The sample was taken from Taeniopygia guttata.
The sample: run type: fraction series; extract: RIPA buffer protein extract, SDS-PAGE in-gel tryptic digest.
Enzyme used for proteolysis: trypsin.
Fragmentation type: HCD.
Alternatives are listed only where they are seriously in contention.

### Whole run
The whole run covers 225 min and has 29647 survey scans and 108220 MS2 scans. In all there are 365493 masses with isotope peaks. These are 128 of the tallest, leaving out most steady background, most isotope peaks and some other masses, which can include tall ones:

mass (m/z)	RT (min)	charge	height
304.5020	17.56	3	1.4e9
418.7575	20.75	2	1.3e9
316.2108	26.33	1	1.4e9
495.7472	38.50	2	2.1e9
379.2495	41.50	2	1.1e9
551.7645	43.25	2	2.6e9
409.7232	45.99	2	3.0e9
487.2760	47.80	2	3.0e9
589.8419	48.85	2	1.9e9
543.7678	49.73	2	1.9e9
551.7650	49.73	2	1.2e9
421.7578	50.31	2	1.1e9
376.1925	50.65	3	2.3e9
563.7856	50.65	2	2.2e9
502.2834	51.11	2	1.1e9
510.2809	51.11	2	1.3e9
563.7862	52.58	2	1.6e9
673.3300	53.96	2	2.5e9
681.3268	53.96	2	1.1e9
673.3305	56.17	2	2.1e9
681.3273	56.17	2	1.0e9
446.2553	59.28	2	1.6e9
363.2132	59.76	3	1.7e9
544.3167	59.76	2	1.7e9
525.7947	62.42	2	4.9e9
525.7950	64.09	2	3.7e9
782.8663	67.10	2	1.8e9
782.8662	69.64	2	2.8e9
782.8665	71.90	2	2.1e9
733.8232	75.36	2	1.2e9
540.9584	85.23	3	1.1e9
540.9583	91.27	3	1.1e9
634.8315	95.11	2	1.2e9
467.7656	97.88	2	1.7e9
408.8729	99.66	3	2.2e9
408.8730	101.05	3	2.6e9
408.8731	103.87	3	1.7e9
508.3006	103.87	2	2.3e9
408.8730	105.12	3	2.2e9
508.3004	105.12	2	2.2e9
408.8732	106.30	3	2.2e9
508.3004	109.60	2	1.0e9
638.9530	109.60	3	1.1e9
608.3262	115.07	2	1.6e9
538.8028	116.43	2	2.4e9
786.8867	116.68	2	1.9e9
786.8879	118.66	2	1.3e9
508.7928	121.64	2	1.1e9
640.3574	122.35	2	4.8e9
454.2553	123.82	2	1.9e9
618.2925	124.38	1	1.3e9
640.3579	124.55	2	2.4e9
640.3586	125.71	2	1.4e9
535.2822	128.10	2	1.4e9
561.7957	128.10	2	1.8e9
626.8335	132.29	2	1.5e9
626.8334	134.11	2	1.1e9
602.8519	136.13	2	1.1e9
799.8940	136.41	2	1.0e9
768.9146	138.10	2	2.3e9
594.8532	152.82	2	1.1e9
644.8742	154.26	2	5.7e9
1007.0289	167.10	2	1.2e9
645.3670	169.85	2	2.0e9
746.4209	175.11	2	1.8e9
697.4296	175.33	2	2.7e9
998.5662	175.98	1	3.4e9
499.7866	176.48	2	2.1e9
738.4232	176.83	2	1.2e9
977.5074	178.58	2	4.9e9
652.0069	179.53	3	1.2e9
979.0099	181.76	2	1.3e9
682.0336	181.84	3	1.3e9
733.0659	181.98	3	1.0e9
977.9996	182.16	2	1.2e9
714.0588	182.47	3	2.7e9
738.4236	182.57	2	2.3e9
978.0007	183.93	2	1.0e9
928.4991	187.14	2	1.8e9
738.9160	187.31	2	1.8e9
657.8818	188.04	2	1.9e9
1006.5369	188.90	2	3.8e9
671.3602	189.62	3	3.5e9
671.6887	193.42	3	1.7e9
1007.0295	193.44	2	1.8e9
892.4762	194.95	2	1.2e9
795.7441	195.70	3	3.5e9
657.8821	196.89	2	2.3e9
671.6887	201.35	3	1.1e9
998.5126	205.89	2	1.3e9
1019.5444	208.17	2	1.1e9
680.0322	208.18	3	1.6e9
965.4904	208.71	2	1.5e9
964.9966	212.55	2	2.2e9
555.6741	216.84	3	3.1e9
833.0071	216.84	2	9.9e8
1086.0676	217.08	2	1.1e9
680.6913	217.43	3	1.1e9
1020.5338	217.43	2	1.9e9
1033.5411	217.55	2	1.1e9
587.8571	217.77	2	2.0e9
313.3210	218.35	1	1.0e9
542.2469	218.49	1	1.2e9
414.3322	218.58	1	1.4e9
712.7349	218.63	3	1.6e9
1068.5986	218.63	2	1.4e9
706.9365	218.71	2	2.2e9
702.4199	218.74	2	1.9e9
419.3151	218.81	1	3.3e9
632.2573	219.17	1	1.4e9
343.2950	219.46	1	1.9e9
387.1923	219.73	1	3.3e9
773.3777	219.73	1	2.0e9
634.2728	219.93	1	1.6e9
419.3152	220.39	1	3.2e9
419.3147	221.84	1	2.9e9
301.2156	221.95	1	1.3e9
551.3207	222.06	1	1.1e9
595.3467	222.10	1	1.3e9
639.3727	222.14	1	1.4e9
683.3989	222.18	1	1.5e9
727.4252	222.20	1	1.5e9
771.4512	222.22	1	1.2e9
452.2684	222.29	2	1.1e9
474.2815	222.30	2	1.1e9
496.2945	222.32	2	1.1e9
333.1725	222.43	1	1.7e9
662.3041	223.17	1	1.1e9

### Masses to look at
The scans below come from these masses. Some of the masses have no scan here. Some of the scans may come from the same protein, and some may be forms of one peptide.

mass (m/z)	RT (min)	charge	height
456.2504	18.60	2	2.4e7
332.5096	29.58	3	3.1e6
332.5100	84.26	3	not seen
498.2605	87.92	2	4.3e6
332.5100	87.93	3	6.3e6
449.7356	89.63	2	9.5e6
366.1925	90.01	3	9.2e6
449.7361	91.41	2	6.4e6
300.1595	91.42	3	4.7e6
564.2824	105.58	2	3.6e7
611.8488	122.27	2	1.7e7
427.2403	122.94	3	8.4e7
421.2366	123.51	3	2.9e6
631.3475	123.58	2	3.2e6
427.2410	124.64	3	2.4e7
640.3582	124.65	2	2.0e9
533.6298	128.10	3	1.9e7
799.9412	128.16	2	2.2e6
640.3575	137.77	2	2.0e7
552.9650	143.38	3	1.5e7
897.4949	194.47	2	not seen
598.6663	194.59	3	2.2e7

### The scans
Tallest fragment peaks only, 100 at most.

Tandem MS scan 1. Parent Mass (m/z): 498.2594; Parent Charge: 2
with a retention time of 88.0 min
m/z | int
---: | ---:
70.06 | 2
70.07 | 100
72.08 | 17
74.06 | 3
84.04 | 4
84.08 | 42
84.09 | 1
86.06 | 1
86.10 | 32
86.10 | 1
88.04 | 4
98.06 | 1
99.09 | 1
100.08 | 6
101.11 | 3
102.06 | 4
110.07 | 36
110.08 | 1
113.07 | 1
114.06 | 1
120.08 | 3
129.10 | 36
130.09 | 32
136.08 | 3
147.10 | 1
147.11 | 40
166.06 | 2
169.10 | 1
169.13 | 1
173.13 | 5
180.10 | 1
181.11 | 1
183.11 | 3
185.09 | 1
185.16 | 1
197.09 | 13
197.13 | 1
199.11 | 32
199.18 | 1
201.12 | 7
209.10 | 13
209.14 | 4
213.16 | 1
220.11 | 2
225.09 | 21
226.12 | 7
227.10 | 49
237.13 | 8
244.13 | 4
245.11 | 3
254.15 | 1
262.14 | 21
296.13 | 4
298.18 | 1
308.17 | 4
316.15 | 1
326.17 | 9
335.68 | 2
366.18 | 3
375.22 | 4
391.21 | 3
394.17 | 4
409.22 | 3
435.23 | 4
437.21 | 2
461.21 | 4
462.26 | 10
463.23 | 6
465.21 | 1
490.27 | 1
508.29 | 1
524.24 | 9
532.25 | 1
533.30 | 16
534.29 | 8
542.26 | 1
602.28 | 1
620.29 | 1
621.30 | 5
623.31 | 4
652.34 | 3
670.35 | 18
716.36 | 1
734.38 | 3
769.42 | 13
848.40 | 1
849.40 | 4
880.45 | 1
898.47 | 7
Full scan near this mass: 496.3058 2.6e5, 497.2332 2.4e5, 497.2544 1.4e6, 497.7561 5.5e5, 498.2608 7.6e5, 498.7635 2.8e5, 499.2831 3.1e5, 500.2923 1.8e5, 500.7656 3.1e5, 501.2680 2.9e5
Candidate: PEVHASLDK
Assignment confidence: confident
Assignments: 70.07 is imm. P; 72.08 is imm. V; 84.04 is imm. E-H2O; 84.08 is imm. K-NH3; 86.10 is imm. L/I; 88.04 is imm. D; 101.11 is imm. K; 102.06 is imm. E; 110.07 is imm. H; 129.10 is y1-H2O; 130.09 is y1-NH3; 147.11 is y1; 173.13 is internal SL-CO; 181.11 is internal HA-CO; 183.11 is internal SL-H2O; 199.11 is a2; 201.12 is internal SL; 209.10 is internal HA; 209.14 is internal VH-CO; 227.10 is b2; 237.13 is internal VH; 244.13 is y2-H2O; 245.11 is y2-NH3; 262.14 is y2; 296.13 is internal HAS; 298.18 is a3; 308.17 is internal VHA; 316.15 is internal SLD; 326.17 is b3; 335.68 is y6 2+; 366.18 is internal EVH; 375.22 is y3; 409.22 is internal HASL; 435.23 is a4; 437.21 is internal EVHA; 463.23 is b4; 533.30 is y5; 621.30 is b6; 652.34 is y6-H2O; 670.35 is y6; 734.38 is b7; 769.42 is y7; 849.40 is b8; 880.45 is y8-H2O; 898.47 is y8

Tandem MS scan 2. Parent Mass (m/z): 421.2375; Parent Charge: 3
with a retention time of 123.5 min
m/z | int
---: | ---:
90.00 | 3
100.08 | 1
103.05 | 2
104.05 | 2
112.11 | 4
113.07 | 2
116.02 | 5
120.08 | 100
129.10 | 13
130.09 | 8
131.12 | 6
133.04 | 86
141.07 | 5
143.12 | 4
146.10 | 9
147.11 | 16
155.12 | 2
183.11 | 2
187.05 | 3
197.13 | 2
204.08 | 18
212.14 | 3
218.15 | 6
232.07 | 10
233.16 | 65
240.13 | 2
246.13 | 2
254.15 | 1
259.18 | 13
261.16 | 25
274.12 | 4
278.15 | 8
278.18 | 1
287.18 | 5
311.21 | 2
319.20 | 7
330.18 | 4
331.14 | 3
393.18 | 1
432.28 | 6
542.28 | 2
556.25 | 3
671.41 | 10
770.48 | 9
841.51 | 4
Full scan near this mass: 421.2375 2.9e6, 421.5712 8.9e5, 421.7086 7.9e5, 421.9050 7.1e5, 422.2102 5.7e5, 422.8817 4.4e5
Candidate: FLC[+57.0215]AVGT[-18.0106]VLTAK
Assignment confidence: probable
Assignments: 113.07 is internal GT[-18.0106]-CO; 120.08 is imm. F; 129.10 is y1-H2O; 130.09 is y1-NH3; 133.04 is imm. C(cam); 141.07 is internal GT[-18.0106]; 147.11 is y1; 155.12 is internal T[-18.0106]V-CO; 183.11 is internal T[-18.0106]V; 204.08 is internal C[+57.0215]A-CO; 218.15 is y2; 232.07 is internal C[+57.0215]A; 233.16 is a2; 240.13 is internal VGT[-18.0106]; 246.13 is internal LC[+57.0215]-CO; 261.16 is b2; 274.12 is internal LC[+57.0215]; 319.20 is y3; 331.14 is internal C[+57.0215]AV; 432.28 is y4; 671.41 is y7; 770.48 is y8; 841.51 is y9

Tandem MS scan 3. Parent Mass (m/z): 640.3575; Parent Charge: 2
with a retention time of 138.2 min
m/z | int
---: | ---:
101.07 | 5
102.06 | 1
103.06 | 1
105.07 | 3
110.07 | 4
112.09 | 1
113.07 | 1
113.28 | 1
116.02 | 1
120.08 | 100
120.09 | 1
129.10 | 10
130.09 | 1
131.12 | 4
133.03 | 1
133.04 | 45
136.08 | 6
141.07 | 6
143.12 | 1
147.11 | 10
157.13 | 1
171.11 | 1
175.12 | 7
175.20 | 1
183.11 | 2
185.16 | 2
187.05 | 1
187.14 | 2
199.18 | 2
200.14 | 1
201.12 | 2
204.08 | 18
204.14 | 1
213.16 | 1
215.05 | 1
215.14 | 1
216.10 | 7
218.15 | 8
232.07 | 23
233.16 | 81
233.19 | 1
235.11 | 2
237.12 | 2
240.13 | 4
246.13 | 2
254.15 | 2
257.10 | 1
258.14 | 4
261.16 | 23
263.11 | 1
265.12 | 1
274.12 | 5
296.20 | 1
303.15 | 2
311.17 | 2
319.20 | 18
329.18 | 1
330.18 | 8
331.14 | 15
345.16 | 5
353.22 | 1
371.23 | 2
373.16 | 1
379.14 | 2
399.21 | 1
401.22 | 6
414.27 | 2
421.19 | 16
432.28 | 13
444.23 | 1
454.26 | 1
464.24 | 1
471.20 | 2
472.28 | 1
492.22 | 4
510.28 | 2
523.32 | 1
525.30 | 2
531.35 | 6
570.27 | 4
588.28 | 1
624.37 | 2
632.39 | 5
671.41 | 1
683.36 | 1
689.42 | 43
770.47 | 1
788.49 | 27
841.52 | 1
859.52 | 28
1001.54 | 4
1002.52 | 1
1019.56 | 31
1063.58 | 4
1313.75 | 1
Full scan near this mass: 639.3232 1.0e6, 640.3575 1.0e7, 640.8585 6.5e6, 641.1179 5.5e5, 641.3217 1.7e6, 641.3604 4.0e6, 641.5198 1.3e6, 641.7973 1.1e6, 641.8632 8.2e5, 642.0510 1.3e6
Compared with scan 2, the neutral mass is about 18.01 Da heavier. Shared peaks include that scan's b2, y1, y2, y3 and y4. Shifted by that mass: that scan's y7 to 689.42, y8 to 788.49, y9 to 859.52.
Candidate: FLC[+57.0215]AVGTVLTAK
Assignment confidence: confident
Assignments: 120.08 is imm. F; 129.10 is y1-H2O; 130.09 is y1-NH3; 133.04 is imm. C(cam); 143.12 is internal AV-CO; 147.11 is y1; 171.11 is internal AV; 185.16 is internal VL-CO; 187.14 is internal LT-CO; 200.14 is y2-H2O; 201.12 is y2-NH3; 204.08 is internal C[+57.0215]A-CO; 213.16 is internal VL; 215.14 is internal LT; 218.15 is y2; 232.07 is internal C[+57.0215]A; 233.16 is a2; 240.13 is internal VGT-H2O; 246.13 is internal LC[+57.0215]-CO; 258.14 is internal VGT; 261.16 is b2; 274.12 is internal LC[+57.0215]; 319.20 is y3; 329.18 is internal AVGT; 331.14 is internal C[+57.0215]AV; 345.16 is internal LC[+57.0215]A; 371.23 is internal GTVL; 414.27 is y4-H2O; 421.19 is b3; 432.28 is y4; 444.23 is internal LC[+57.0215]AV; 492.22 is b4; 510.28 is y10 2+; 531.35 is y5; 632.39 is y6; 671.41 is y7-H2O; 689.42 is y7; 770.47 is y8-H2O; 788.49 is y8; 841.52 is y9-H2O; 859.52 is y9; 1001.54 is y10-H2O; 1002.52 is y10-NH3; 1019.56 is y10

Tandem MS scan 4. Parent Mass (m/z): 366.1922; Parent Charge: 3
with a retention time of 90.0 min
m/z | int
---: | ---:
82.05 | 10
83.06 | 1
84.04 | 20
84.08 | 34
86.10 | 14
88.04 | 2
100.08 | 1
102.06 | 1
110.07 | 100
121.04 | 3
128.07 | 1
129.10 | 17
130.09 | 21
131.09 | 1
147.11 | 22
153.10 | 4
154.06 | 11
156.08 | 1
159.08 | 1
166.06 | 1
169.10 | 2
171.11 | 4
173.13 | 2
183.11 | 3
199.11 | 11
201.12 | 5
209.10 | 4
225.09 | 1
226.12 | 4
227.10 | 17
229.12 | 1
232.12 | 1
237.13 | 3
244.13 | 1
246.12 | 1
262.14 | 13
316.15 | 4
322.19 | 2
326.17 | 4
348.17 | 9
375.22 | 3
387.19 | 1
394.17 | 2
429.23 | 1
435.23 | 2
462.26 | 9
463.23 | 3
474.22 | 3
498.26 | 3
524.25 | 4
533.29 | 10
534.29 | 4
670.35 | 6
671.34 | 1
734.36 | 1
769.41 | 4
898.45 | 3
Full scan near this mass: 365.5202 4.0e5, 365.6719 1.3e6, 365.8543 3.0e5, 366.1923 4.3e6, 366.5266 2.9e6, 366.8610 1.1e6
Against scan 1, this peptide measures about 101.05 Da heavier. Recurring here: scan 1's y1, y2, y3, y5, y6, y7 and y8.
Candidate: TPEVHASLDK
Assignment confidence: confident
Assignments: 84.04 is imm. E-H2O; 84.08 is imm. K-NH3; 86.10 is imm. L/I; 88.04 is imm. D; 102.06 is imm. E; 110.07 is imm. H; 129.10 is y1-H2O; 130.09 is y1-NH3; 147.11 is y1; 159.08 is internal AS; 171.11 is a2; 173.13 is internal SL-CO; 183.11 is internal SL-H2O; 199.11 is b2; 201.12 is internal SL; 209.10 is internal HA; 227.10 is internal PE; 229.12 is internal EV; 237.13 is internal VH; 244.13 is y2-H2O; 262.14 is y2; 316.15 is internal SLD; 326.17 is internal PEV; 375.22 is y3; 387.19 is internal ASLD; 462.26 is y4; 498.26 is y9 2+; 533.29 is y5; 670.35 is y6; 769.41 is y7; 898.45 is y8

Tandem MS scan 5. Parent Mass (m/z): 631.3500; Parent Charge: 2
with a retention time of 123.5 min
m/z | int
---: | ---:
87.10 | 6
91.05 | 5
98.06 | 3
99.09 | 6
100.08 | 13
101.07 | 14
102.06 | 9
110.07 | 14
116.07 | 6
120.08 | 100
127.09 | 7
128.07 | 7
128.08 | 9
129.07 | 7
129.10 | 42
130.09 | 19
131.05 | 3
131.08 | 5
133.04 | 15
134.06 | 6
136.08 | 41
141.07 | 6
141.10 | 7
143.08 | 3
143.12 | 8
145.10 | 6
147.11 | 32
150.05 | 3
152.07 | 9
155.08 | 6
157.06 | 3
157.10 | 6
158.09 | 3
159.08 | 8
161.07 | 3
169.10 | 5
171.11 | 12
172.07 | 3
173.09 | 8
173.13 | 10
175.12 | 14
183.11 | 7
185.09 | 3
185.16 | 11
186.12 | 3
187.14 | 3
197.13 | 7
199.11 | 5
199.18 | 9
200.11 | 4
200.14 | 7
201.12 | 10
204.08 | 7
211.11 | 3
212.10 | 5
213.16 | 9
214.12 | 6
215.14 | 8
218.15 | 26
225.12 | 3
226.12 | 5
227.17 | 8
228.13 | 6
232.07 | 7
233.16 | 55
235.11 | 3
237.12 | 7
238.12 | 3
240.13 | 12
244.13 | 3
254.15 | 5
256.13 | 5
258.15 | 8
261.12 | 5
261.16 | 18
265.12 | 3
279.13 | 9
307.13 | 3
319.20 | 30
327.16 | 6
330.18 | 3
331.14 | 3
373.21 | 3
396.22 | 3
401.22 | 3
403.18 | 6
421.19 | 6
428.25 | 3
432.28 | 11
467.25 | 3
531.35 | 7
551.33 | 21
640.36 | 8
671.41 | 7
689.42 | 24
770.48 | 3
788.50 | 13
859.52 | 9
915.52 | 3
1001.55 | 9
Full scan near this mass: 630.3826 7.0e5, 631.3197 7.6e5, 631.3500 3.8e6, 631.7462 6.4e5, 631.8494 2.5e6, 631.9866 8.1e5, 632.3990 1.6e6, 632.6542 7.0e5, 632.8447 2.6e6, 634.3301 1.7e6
The same neutral mass and time as scan 2, whose b2, y2, y3, y4, y7 and y8 are here too. So this is probably the same peptide, although on its own this scan gives no match.
Candidate: not identified

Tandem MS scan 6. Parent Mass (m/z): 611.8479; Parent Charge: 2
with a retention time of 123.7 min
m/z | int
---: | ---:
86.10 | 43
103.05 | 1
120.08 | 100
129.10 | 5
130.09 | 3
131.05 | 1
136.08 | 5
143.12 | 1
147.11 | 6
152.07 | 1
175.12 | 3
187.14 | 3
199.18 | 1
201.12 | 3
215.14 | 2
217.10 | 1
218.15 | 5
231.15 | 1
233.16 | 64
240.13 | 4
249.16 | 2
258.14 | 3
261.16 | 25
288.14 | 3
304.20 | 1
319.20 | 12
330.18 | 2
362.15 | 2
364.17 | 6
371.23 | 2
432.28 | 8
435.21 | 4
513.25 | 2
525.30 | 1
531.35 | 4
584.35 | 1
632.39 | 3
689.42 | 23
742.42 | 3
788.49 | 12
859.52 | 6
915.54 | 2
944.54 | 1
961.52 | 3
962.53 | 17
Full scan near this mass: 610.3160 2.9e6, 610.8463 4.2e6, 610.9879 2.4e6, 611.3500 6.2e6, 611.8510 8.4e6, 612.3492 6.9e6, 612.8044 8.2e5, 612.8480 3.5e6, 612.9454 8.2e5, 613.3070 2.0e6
Relative to scan 3, the neutral mass is about 57.02 Da lighter. The peaks in common include that scan's y2, y3, y4, y5, y6, y7, y8 and y9. Moved by the same mass: scan 3's b3 to 364.17, b4 to 435.21, y10 to 962.53.
Candidate: FLCAVGTVLTAK
Assignment confidence: confident
Assignments: 86.10 is imm. L/I; 120.08 is imm. F; 129.10 is y1-H2O; 130.09 is y1-NH3; 147.11 is y1; 201.12 is y2-NH3; 217.10 is internal LC; 218.15 is y2; 233.16 is a2; 240.13 is internal VGT-H2O; 258.14 is internal VGT; 261.16 is b2; 288.14 is internal LCA; 319.20 is y3; 364.17 is b3; 371.23 is internal GTVL; 432.28 is y4; 435.21 is b4; 531.35 is y5; 632.39 is y6; 689.42 is y7; 788.49 is y8; 859.52 is y9; 962.53 is y10

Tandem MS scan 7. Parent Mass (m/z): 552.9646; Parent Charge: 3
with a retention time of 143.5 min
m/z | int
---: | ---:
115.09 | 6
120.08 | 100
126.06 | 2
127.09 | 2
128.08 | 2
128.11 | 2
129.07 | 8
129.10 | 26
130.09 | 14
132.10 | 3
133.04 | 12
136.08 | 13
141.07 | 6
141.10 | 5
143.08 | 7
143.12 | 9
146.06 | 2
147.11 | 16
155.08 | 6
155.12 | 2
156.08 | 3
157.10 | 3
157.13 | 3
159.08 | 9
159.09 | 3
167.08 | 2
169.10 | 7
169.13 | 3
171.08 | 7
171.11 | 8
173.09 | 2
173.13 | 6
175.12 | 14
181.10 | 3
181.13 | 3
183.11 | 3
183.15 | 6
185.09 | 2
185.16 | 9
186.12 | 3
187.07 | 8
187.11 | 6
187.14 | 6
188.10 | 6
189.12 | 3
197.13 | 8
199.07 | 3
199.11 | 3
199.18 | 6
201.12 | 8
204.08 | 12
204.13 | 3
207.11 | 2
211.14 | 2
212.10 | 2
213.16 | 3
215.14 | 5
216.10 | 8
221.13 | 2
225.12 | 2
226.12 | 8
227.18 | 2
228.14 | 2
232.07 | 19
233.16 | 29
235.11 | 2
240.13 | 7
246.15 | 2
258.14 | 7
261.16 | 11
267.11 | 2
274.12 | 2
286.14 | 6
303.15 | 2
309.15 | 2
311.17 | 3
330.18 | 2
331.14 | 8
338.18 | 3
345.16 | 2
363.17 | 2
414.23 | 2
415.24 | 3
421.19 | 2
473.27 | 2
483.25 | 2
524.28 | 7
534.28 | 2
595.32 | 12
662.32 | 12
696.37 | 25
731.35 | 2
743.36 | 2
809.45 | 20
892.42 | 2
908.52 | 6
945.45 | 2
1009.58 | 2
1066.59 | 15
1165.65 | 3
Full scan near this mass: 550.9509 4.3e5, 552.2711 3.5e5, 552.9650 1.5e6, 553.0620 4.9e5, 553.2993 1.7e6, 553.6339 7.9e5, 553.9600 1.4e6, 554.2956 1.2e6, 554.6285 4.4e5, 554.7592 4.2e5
Relative to scan 3, this peptide measures about 377.17 Da heavier. Shared peaks include scan 3's b2 and b3. Moved by the same mass: scan 3's y1 to 524.28 (y3 here), y2 to 595.32 (y4 here), y3 to 696.37 (y5 here), y4 to 809.45 (y6 here), y5 to 908.52 (y7 here).
Candidate: FLC[+57.0215]AVGTVLTAK[+58.0055]YR
Assignment confidence: likely
Assignments: 120.08 is imm. F; 133.04 is imm. C(cam); 136.08 is imm. Y; 175.12 is y1; 228.14 is internal AVG; 233.16 is a2; 240.13 is internal VGT-H2O; 258.14 is internal VGT; 261.16 is b2; 331.14 is internal C[+57.0215]AV; 338.18 is y2; 345.16 is internal LC[+57.0215]A; 421.19 is b3; 524.28 is y3; 595.32 is y4; 696.37 is y5; 731.35 is b7-H2O; 809.45 is y6; 908.52 is y7; 1009.58 is y8; 1066.59 is y9; 1165.65 is y10

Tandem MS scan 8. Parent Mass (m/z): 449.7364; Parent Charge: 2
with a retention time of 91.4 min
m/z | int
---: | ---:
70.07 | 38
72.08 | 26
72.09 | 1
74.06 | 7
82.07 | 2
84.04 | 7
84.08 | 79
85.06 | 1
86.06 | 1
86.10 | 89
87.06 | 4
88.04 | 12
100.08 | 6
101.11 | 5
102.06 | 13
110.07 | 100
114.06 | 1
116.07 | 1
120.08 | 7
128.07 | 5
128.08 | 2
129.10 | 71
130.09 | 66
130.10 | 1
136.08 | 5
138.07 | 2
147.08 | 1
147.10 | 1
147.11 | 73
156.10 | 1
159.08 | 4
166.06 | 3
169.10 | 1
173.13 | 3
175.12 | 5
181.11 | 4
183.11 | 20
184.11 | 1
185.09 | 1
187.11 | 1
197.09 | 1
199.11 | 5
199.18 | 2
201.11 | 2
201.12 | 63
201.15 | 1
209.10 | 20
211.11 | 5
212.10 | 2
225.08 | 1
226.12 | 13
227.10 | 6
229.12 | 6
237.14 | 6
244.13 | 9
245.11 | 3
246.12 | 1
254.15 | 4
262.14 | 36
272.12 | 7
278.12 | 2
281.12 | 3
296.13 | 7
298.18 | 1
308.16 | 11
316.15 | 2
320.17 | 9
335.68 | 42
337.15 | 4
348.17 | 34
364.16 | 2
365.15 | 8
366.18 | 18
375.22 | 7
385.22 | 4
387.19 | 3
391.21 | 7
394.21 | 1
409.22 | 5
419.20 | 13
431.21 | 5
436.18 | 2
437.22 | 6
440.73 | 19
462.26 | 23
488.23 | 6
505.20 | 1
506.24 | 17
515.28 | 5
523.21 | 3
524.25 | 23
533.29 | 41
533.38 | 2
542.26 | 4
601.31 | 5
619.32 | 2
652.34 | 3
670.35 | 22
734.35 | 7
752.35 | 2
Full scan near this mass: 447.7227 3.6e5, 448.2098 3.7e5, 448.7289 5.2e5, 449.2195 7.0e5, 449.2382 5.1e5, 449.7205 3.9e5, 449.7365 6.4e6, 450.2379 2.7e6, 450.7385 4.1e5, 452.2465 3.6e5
Compared with scan 1, the neutral mass is about 97.05 Da lighter. Shared peaks include that scan's y1, y2, y3, y5, y6 and y6 2+. Moved by the same mass: scan 1's b4 to 366.18 (b3 here), b6 to 524.25 (b5 here), b8 to 752.35 (b7 here).
Candidate: EVHASLDK
Assignment confidence: confident
Assignments: 72.08 is imm. V; 84.04 is imm. E-H2O; 84.08 is imm. K-NH3; 86.10 is imm. L/I; 88.04 is imm. D; 101.11 is imm. K; 102.06 is a1; 110.07 is imm. H; 129.10 is y1-H2O; 130.09 is y1-NH3; 130.10 is y1-H2O 13C; 147.11 is y1; 159.08 is internal AS; 181.11 is internal HA-CO; 201.12 is a2; 209.10 is internal HA; 211.11 is b2-H2O; 229.12 is b2; 237.14 is internal VH; 244.13 is y2-H2O; 245.11 is y2-NH3; 262.14 is y2; 278.12 is internal HAS-H2O; 296.13 is internal HAS; 316.15 is internal SLD; 335.68 is y6 2+; 348.17 is b3-H2O; 366.18 is b3; 375.22 is y3; 385.22 is y7 2+; 387.19 is internal ASLD; 409.22 is a4; 419.20 is b4-H2O; 437.22 is b4; 440.73 is prec-H2O 2+; 462.26 is y4; 506.24 is b5-H2O; 515.28 is y5-H2O; 524.25 is b5; 533.29 is y5; 619.32 is b6-H2O; 652.34 is y6-H2O; 670.35 is y6; 734.35 is b7-H2O; 752.35 is b7

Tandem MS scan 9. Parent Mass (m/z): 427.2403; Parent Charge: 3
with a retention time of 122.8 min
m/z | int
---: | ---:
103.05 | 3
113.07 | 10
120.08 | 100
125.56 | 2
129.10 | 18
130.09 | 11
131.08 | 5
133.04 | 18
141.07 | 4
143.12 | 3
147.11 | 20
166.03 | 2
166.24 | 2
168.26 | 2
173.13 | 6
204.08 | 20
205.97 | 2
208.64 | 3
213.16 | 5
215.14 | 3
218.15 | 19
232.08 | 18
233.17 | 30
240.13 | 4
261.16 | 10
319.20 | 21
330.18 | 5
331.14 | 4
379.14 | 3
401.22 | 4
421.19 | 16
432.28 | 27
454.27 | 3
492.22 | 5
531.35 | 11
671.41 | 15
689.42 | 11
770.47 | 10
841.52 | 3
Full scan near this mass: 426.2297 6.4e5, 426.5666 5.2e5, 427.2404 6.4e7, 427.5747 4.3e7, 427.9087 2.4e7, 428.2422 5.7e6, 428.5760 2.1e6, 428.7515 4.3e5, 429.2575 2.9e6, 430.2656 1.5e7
The same neutral mass as scan 3, at another charge, but 15 min earlier. Recurring here: that scan's b3, b4, y1, y2, y3, y4, y5 and y7.
Candidate: FLC[+57.0215]AVGTVLTAK
Assignment confidence: confident
Assignments: 120.08 is imm. F; 129.10 is y1-H2O; 130.09 is y1-NH3; 133.04 is imm. C(cam); 147.11 is y1; 204.08 is internal C[+57.0215]A-CO; 213.16 is internal VL; 215.14 is internal LT; 218.15 is y2; 232.08 is internal C[+57.0215]A; 233.17 is a2; 261.16 is b2; 319.20 is y3; 331.14 is internal C[+57.0215]AV; 421.19 is b3; 432.28 is y4; 492.22 is b4; 531.35 is y5; 671.41 is y7-H2O; 689.42 is y7; 770.47 is y8-H2O; 841.52 is y9-H2O

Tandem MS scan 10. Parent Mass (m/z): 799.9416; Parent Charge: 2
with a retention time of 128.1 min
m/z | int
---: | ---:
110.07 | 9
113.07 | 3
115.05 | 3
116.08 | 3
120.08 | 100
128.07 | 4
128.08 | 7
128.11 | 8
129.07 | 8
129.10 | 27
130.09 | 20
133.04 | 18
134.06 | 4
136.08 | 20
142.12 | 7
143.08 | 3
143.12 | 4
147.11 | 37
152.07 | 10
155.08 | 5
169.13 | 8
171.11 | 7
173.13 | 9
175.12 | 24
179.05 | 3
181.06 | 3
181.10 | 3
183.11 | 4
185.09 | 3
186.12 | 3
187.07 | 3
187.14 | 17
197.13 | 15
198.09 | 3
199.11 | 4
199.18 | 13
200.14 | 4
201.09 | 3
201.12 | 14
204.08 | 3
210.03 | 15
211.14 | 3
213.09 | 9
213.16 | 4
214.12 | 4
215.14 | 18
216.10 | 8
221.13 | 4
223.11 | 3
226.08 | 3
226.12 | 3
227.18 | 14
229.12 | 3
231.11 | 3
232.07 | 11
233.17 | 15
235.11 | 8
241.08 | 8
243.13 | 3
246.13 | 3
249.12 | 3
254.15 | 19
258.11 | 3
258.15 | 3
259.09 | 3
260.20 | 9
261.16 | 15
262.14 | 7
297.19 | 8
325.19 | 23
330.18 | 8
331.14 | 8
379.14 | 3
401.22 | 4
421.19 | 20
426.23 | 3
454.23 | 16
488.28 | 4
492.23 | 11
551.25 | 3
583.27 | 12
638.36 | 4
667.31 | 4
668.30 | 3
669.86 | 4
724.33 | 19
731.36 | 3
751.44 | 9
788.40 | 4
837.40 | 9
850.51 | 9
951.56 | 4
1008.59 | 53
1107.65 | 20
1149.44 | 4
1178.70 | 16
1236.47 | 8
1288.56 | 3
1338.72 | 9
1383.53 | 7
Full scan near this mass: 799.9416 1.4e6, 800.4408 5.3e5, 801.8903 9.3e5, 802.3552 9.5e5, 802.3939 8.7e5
Relative to scan 3, this peptide measures about 319.17 Da heavier. The peaks in common include scan 3's b2, b3 and b4. Moved by the same mass: scan 3's y3 to 638.36 (y5 here), y4 to 751.44 (y6 here), y5 to 850.51 (y7 here), y6 to 951.56 (y8 here), y7 to 1008.59 (y9 here).
Candidate: FLC[+57.0215]AVGTVLTAKYR
Assignment confidence: confident
Assignments: 120.08 is imm. F; 133.04 is imm. C(cam); 136.08 is imm. Y; 175.12 is y1; 233.17 is a2; 258.15 is internal VGT; 261.16 is b2; 331.14 is internal C[+57.0215]AV; 421.19 is b3; 492.23 is b4; 638.36 is y5; 669.86 is y12 2+; 731.36 is b7-H2O; 751.44 is y6; 850.51 is y7; 951.56 is y8; 1008.59 is y9; 1107.65 is y10; 1178.70 is y11; 1338.72 is y12

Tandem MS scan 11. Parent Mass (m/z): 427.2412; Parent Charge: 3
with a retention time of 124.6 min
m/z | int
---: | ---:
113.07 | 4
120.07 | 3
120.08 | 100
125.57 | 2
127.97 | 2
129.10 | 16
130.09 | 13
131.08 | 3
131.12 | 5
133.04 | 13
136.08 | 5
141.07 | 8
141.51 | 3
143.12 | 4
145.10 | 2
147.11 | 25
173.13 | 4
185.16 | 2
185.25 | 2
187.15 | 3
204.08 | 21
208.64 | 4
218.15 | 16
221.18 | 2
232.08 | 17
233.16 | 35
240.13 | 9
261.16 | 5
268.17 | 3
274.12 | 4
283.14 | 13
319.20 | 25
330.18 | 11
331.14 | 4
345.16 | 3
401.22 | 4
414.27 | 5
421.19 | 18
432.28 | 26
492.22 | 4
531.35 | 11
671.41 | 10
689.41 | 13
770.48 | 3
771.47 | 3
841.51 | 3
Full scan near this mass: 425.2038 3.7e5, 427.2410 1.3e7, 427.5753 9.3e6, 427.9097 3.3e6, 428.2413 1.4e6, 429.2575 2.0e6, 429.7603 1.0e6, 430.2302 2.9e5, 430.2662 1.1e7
Same neutral mass as scan 3, at another charge, but 14 min earlier. The peaks in common include scan 3's b3, b4, y1, y2, y3, y4, y5 and y7.
Candidate: FLC[+57.0215]AVGTVLTAK
Assignment confidence: confident
Assignments: 120.08 is imm. F; 129.10 is y1-H2O; 130.09 is y1-NH3; 133.04 is imm. C(cam); 147.11 is y1; 204.08 is internal C[+57.0215]A-CO; 218.15 is y2; 232.08 is internal C[+57.0215]A; 233.16 is a2; 261.16 is b2; 274.12 is internal LC[+57.0215]; 319.20 is y3; 331.14 is internal C[+57.0215]AV; 345.16 is internal LC[+57.0215]A; 414.27 is y4-H2O; 421.19 is b3; 432.28 is y4; 492.22 is b4; 531.35 is y5; 671.41 is y7-H2O; 689.41 is y7; 770.48 is y8-H2O; 771.47 is y8-NH3; 841.51 is y9-H2O

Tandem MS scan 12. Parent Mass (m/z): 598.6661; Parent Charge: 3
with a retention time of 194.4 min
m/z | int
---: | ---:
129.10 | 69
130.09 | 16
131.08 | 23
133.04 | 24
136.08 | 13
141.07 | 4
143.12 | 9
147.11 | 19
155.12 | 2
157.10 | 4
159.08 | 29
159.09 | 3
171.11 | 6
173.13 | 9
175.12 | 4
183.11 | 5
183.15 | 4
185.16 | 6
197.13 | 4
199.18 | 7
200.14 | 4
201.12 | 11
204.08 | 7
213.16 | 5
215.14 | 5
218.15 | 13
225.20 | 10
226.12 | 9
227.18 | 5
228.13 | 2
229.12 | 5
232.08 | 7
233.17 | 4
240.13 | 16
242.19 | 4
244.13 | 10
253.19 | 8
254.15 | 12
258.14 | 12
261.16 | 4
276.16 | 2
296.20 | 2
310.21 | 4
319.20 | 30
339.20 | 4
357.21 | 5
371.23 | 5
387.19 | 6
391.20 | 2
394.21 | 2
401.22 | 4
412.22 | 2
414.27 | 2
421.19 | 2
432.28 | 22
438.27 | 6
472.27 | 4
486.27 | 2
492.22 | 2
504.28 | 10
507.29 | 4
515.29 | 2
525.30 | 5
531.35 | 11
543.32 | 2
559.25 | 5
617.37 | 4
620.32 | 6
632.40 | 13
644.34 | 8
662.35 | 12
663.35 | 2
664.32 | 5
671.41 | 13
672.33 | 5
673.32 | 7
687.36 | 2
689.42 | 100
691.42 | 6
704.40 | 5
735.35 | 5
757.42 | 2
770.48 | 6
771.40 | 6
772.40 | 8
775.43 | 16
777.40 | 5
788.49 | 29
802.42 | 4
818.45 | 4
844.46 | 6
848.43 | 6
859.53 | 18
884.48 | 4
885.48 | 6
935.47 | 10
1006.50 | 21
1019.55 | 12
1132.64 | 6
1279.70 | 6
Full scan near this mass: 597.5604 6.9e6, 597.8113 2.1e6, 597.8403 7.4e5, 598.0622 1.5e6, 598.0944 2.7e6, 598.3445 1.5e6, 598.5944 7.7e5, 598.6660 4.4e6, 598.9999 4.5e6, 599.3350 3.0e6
Compared with scan 11, this peptide measures about 514.27 Da heavier. Shared peaks include that scan's y1, y2, y3, y4, y5 and y7. Shifted by that mass: scan 11's b2 to 775.43 (b7 here), b3 to 935.47 (b8 here), b4 to 1006.50 (b9 here).
Candidate: ASLDKFLC[+57.0215]AVGTVLTAK
Assignment confidence: confident
Assignments: 129.10 is y1-H2O; 130.09 is y1-NH3; 131.08 is a2; 133.04 is imm. C(cam); 141.07 is b2-H2O; 143.12 is internal AV-CO; 147.11 is y1; 157.10 is internal VG; 159.08 is b2; 171.11 is internal AV; 185.16 is internal VL-CO; 197.13 is internal LT-H2O; 200.14 is y2-H2O; 201.12 is y2-NH3; 204.08 is internal C[+57.0215]A-CO; 213.16 is internal VL; 215.14 is internal LT; 218.15 is y2; 228.13 is internal AVG; 229.12 is internal LD; 232.08 is internal C[+57.0215]A; 233.17 is internal FL-CO; 244.13 is internal DK; 254.15 is b3-H2O; 258.14 is b5 2+; 261.16 is internal FL; 319.20 is y3; 357.21 is internal LDK; 371.23 is internal GTVL; 387.19 is b4; 391.20 is internal DKF; 414.27 is y4-H2O; 421.19 is internal FLC[+57.0215]; 432.28 is y4; 504.28 is internal LDKF; 515.29 is b5; 531.35 is y5; 632.40 is y6; 644.34 is b6-H2O; 662.35 is b6; 671.41 is y7-H2O; 689.42 is y7; 704.40 is y13 2+; 757.42 is b7-H2O; 770.48 is y8-H2O; 775.43 is b7; 788.49 is y8; 818.45 is y15 2+; 859.53 is y9; 935.47 is b8; 1006.50 is b9; 1019.55 is y10; 1132.64 is y11; 1279.70 is y12

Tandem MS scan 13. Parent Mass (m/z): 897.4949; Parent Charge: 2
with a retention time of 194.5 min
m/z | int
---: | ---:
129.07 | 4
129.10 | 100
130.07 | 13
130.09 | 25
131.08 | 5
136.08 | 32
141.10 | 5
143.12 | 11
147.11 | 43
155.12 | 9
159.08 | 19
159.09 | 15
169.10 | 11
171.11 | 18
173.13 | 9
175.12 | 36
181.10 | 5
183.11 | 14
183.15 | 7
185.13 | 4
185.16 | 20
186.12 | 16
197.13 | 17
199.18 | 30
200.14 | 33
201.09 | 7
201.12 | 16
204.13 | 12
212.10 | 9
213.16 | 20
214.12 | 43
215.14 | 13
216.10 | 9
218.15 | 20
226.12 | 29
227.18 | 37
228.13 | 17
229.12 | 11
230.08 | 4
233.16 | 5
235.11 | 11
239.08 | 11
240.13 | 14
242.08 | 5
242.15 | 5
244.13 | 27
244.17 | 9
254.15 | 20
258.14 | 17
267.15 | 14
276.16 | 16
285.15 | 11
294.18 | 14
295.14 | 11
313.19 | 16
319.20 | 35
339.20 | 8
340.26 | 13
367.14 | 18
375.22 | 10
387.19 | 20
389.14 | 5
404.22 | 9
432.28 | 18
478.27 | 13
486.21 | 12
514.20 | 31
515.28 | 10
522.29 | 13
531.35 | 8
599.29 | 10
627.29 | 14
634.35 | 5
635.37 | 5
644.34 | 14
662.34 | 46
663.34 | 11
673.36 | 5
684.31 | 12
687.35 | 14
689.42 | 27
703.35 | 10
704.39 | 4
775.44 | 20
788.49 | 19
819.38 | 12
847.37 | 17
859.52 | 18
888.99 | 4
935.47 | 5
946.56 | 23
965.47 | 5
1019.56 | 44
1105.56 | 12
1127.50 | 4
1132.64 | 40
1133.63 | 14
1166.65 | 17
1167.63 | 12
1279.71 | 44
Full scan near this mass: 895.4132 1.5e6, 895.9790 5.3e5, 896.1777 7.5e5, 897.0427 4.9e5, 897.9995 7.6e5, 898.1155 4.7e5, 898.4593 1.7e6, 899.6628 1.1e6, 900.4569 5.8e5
Same neutral mass as scan 12, in a different charge state and at about the same time. Recurring here: scan 12's y4, y5, y7, y8, y9, y10, y11 and y12.
Candidate: ASLDKFLC[+57.0215]AVGTVLTAK
Assignment confidence: confident
Assignments: 129.10 is y1-H2O; 130.09 is y1-NH3; 131.08 is a2; 147.11 is y1; 159.08 is b2; 200.14 is y2-H2O; 201.12 is y2-NH3; 218.15 is y2; 228.13 is internal AVG; 240.13 is internal VGT-H2O; 244.17 is a3; 254.15 is b3-H2O; 258.14 is internal VGT; 319.20 is y3; 387.19 is b4; 432.28 is y4; 515.28 is b5; 531.35 is y5; 644.34 is b6-H2O; 662.34 is b6; 689.42 is y7; 775.44 is b7; 788.49 is y8; 859.52 is y9; 888.99 is prec-NH3 2+; 935.47 is b8; 1019.56 is y10; 1105.56 is b10; 1132.64 is y11; 1279.71 is y12

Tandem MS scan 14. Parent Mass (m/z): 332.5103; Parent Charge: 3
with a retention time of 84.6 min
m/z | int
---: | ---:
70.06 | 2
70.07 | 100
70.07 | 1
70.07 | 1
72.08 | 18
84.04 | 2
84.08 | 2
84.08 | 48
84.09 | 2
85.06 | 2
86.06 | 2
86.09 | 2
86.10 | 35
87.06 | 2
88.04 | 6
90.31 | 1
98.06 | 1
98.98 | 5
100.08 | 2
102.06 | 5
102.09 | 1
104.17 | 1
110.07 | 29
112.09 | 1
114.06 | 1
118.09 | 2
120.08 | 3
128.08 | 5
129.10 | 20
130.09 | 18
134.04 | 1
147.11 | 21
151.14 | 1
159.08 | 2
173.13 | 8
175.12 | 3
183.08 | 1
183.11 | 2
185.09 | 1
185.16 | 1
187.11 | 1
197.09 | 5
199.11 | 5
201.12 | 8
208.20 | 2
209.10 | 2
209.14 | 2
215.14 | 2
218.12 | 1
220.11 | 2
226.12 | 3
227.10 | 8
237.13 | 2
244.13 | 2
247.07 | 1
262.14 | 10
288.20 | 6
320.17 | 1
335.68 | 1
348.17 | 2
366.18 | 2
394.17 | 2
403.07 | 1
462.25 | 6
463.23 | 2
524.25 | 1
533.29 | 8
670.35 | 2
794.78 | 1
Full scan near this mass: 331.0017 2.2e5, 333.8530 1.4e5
The same neutral mass as scan 1, at another charge, but 3 min earlier. Shared peaks include scan 1's b2, b4, y1, y2, y5, y6 and y6 2+.
Candidate: PEVHASLDK
Assignment confidence: confident
Assignments: 70.07 is imm. P; 72.08 is imm. V; 84.04 is imm. E-H2O; 84.08 is imm. K-NH3; 86.10 is imm. L/I; 88.04 is imm. D; 102.06 is imm. E; 110.07 is imm. H; 129.10 is y1-H2O; 130.09 is y1-NH3; 147.11 is y1; 159.08 is internal AS; 173.13 is internal SL-CO; 183.11 is internal SL-H2O; 199.11 is a2; 201.12 is internal SL; 209.10 is internal HA; 209.14 is internal VH-CO; 227.10 is b2; 237.13 is internal VH; 244.13 is y2-H2O; 262.14 is y2; 335.68 is y6 2+; 348.17 is internal EVH-H2O; 366.18 is internal EVH; 462.25 is y4; 463.23 is b4; 533.29 is y5; 670.35 is y6

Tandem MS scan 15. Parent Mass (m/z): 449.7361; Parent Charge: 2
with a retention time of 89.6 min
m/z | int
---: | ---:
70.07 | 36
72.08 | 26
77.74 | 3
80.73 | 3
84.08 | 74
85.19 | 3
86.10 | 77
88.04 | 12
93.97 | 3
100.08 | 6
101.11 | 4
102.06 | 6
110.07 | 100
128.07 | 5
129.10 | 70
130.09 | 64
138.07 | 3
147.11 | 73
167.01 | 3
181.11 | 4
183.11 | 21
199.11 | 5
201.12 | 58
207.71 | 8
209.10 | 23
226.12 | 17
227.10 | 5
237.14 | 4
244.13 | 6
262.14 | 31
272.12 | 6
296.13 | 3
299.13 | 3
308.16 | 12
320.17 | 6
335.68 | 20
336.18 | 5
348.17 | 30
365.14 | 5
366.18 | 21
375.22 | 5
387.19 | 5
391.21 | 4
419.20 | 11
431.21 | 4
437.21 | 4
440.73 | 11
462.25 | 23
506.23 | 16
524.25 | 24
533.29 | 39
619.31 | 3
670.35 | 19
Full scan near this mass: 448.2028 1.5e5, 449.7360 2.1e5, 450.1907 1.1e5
Same precursor as scan 8, but 2 min earlier. Recurring here: that scan's b5, y1, y2, y3, y4, y5, y6 and y6 2+.
Candidate: EVHASLDK
Assignment confidence: confident
Assignments: 72.08 is imm. V; 84.08 is imm. K-NH3; 86.10 is imm. L/I; 88.04 is imm. D; 101.11 is imm. K; 102.06 is a1; 110.07 is imm. H; 129.10 is y1-H2O; 130.09 is y1-NH3; 147.11 is y1; 181.11 is internal HA-CO; 201.12 is a2; 209.10 is internal HA; 237.14 is internal VH; 244.13 is y2-H2O; 262.14 is y2; 335.68 is y6 2+; 348.17 is b3-H2O; 366.18 is b3; 375.22 is y3; 387.19 is internal ASLD; 419.20 is b4-H2O; 437.21 is b4; 440.73 is prec-H2O 2+; 462.25 is y4; 506.23 is b5-H2O; 524.25 is b5; 533.29 is y5; 619.31 is b6-H2O; 670.35 is y6

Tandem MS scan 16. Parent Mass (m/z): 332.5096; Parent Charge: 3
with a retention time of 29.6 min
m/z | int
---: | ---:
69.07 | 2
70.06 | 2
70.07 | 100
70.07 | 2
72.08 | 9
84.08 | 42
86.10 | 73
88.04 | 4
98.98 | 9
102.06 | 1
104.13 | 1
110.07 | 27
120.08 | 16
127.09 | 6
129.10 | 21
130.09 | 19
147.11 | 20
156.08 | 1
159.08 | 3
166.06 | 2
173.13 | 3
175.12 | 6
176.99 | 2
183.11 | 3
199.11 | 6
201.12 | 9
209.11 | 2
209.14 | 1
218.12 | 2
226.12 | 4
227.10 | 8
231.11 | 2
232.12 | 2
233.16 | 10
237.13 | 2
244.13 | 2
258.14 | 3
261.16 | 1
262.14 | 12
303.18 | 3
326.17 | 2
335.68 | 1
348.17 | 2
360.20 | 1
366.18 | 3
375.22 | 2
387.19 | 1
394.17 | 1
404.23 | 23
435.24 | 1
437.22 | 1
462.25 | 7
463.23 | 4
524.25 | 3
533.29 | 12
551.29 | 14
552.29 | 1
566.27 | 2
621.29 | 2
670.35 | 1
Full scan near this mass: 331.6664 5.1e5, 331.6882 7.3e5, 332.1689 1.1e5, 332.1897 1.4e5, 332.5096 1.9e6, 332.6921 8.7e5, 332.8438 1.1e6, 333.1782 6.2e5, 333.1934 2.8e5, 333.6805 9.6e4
The same precursor as scan 14, but 55 min earlier. The peaks in common include that scan's b2, b4, y1, y2, y4, y5, y6 and y6 2+.
Candidate: PEVHASLDK
Assignment confidence: confident
Assignments: 70.07 is imm. P; 72.08 is imm. V; 84.08 is imm. K-NH3; 86.10 is imm. L/I; 88.04 is imm. D; 102.06 is imm. E; 110.07 is imm. H; 129.10 is y1-H2O; 130.09 is y1-NH3; 147.11 is y1; 159.08 is internal AS; 173.13 is internal SL-CO; 183.11 is internal SL-H2O; 199.11 is a2; 201.12 is internal SL; 209.14 is internal VH-CO; 227.10 is b2; 232.12 is b4 2+; 237.13 is internal VH; 244.13 is y2-H2O; 258.14 is y5-H2O 2+; 262.14 is y2; 326.17 is b3; 335.68 is y6 2+; 348.17 is internal EVH-H2O; 366.18 is internal EVH; 375.22 is y3; 387.19 is internal ASLD; 435.24 is a4; 462.25 is y4; 463.23 is b4; 533.29 is y5; 621.29 is b6; 670.35 is y6

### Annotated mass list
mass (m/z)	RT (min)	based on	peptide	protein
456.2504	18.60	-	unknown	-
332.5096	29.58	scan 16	PEVHASLDK	HBAA (or a close relative)
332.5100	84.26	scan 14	PEVHASLDK	HBAA (or a close relative)
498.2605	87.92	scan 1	PEVHASLDK	HBAA (or a close relative)
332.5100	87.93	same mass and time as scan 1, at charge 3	PEVHASLDK	HBAA (or a close relative)
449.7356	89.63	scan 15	EVHASLDK	HBAA (or a close relative)
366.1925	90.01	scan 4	TPEVHASLDK	HBAA (or a close relative)
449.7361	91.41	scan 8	EVHASLDK	HBAA (or a close relative)
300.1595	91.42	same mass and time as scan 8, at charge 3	EVHASLDK	HBAA (or a close relative)
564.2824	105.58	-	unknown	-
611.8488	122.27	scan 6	FLCAVGTVLTAK	HBAA (or a close relative)
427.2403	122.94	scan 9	FLC[+57.0215]AVGTVLTAK	HBAA (or a close relative)
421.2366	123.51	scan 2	FLC[+57.0215]AVGT[-18.0106]VLTAK	HBAA (or a close relative)
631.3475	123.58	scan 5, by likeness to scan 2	FLC[+57.0215]AVGT[-18.0106]VLTAK	HBAA (or a close relative)
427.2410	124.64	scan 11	FLC[+57.0215]AVGTVLTAK	HBAA (or a close relative)
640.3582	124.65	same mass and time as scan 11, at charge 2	FLC[+57.0215]AVGTVLTAK	HBAA (or a close relative)
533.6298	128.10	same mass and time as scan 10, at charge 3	FLC[+57.0215]AVGTVLTAKYR	HBAA (or a close relative)
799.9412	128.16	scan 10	FLC[+57.0215]AVGTVLTAKYR	HBAA (or a close relative)
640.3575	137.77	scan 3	FLC[+57.0215]AVGTVLTAK	HBAA (or a close relative)
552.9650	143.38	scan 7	FLC[+57.0215]AVGTVLTAK[+58.0055]YR (uncertain)	HBAA (or a close relative), if the peptide is right
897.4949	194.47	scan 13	ASLDKFLC[+57.0215]AVGTVLTAK	HBAA (or a close relative)
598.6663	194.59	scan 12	ASLDKFLC[+57.0215]AVGTVLTAK	HBAA (or a close relative)

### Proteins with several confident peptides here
- Scans 1, 2, 3, 4, 6, 8, 9, 10, 11, 12, 13, 14, 15 and 16: 6 peptides of Hemoglobin alpha, subunit A (HBAA, B5G3P7). These scans cover residues 119-142 of its 142 residues. Scan 7 may belong here too.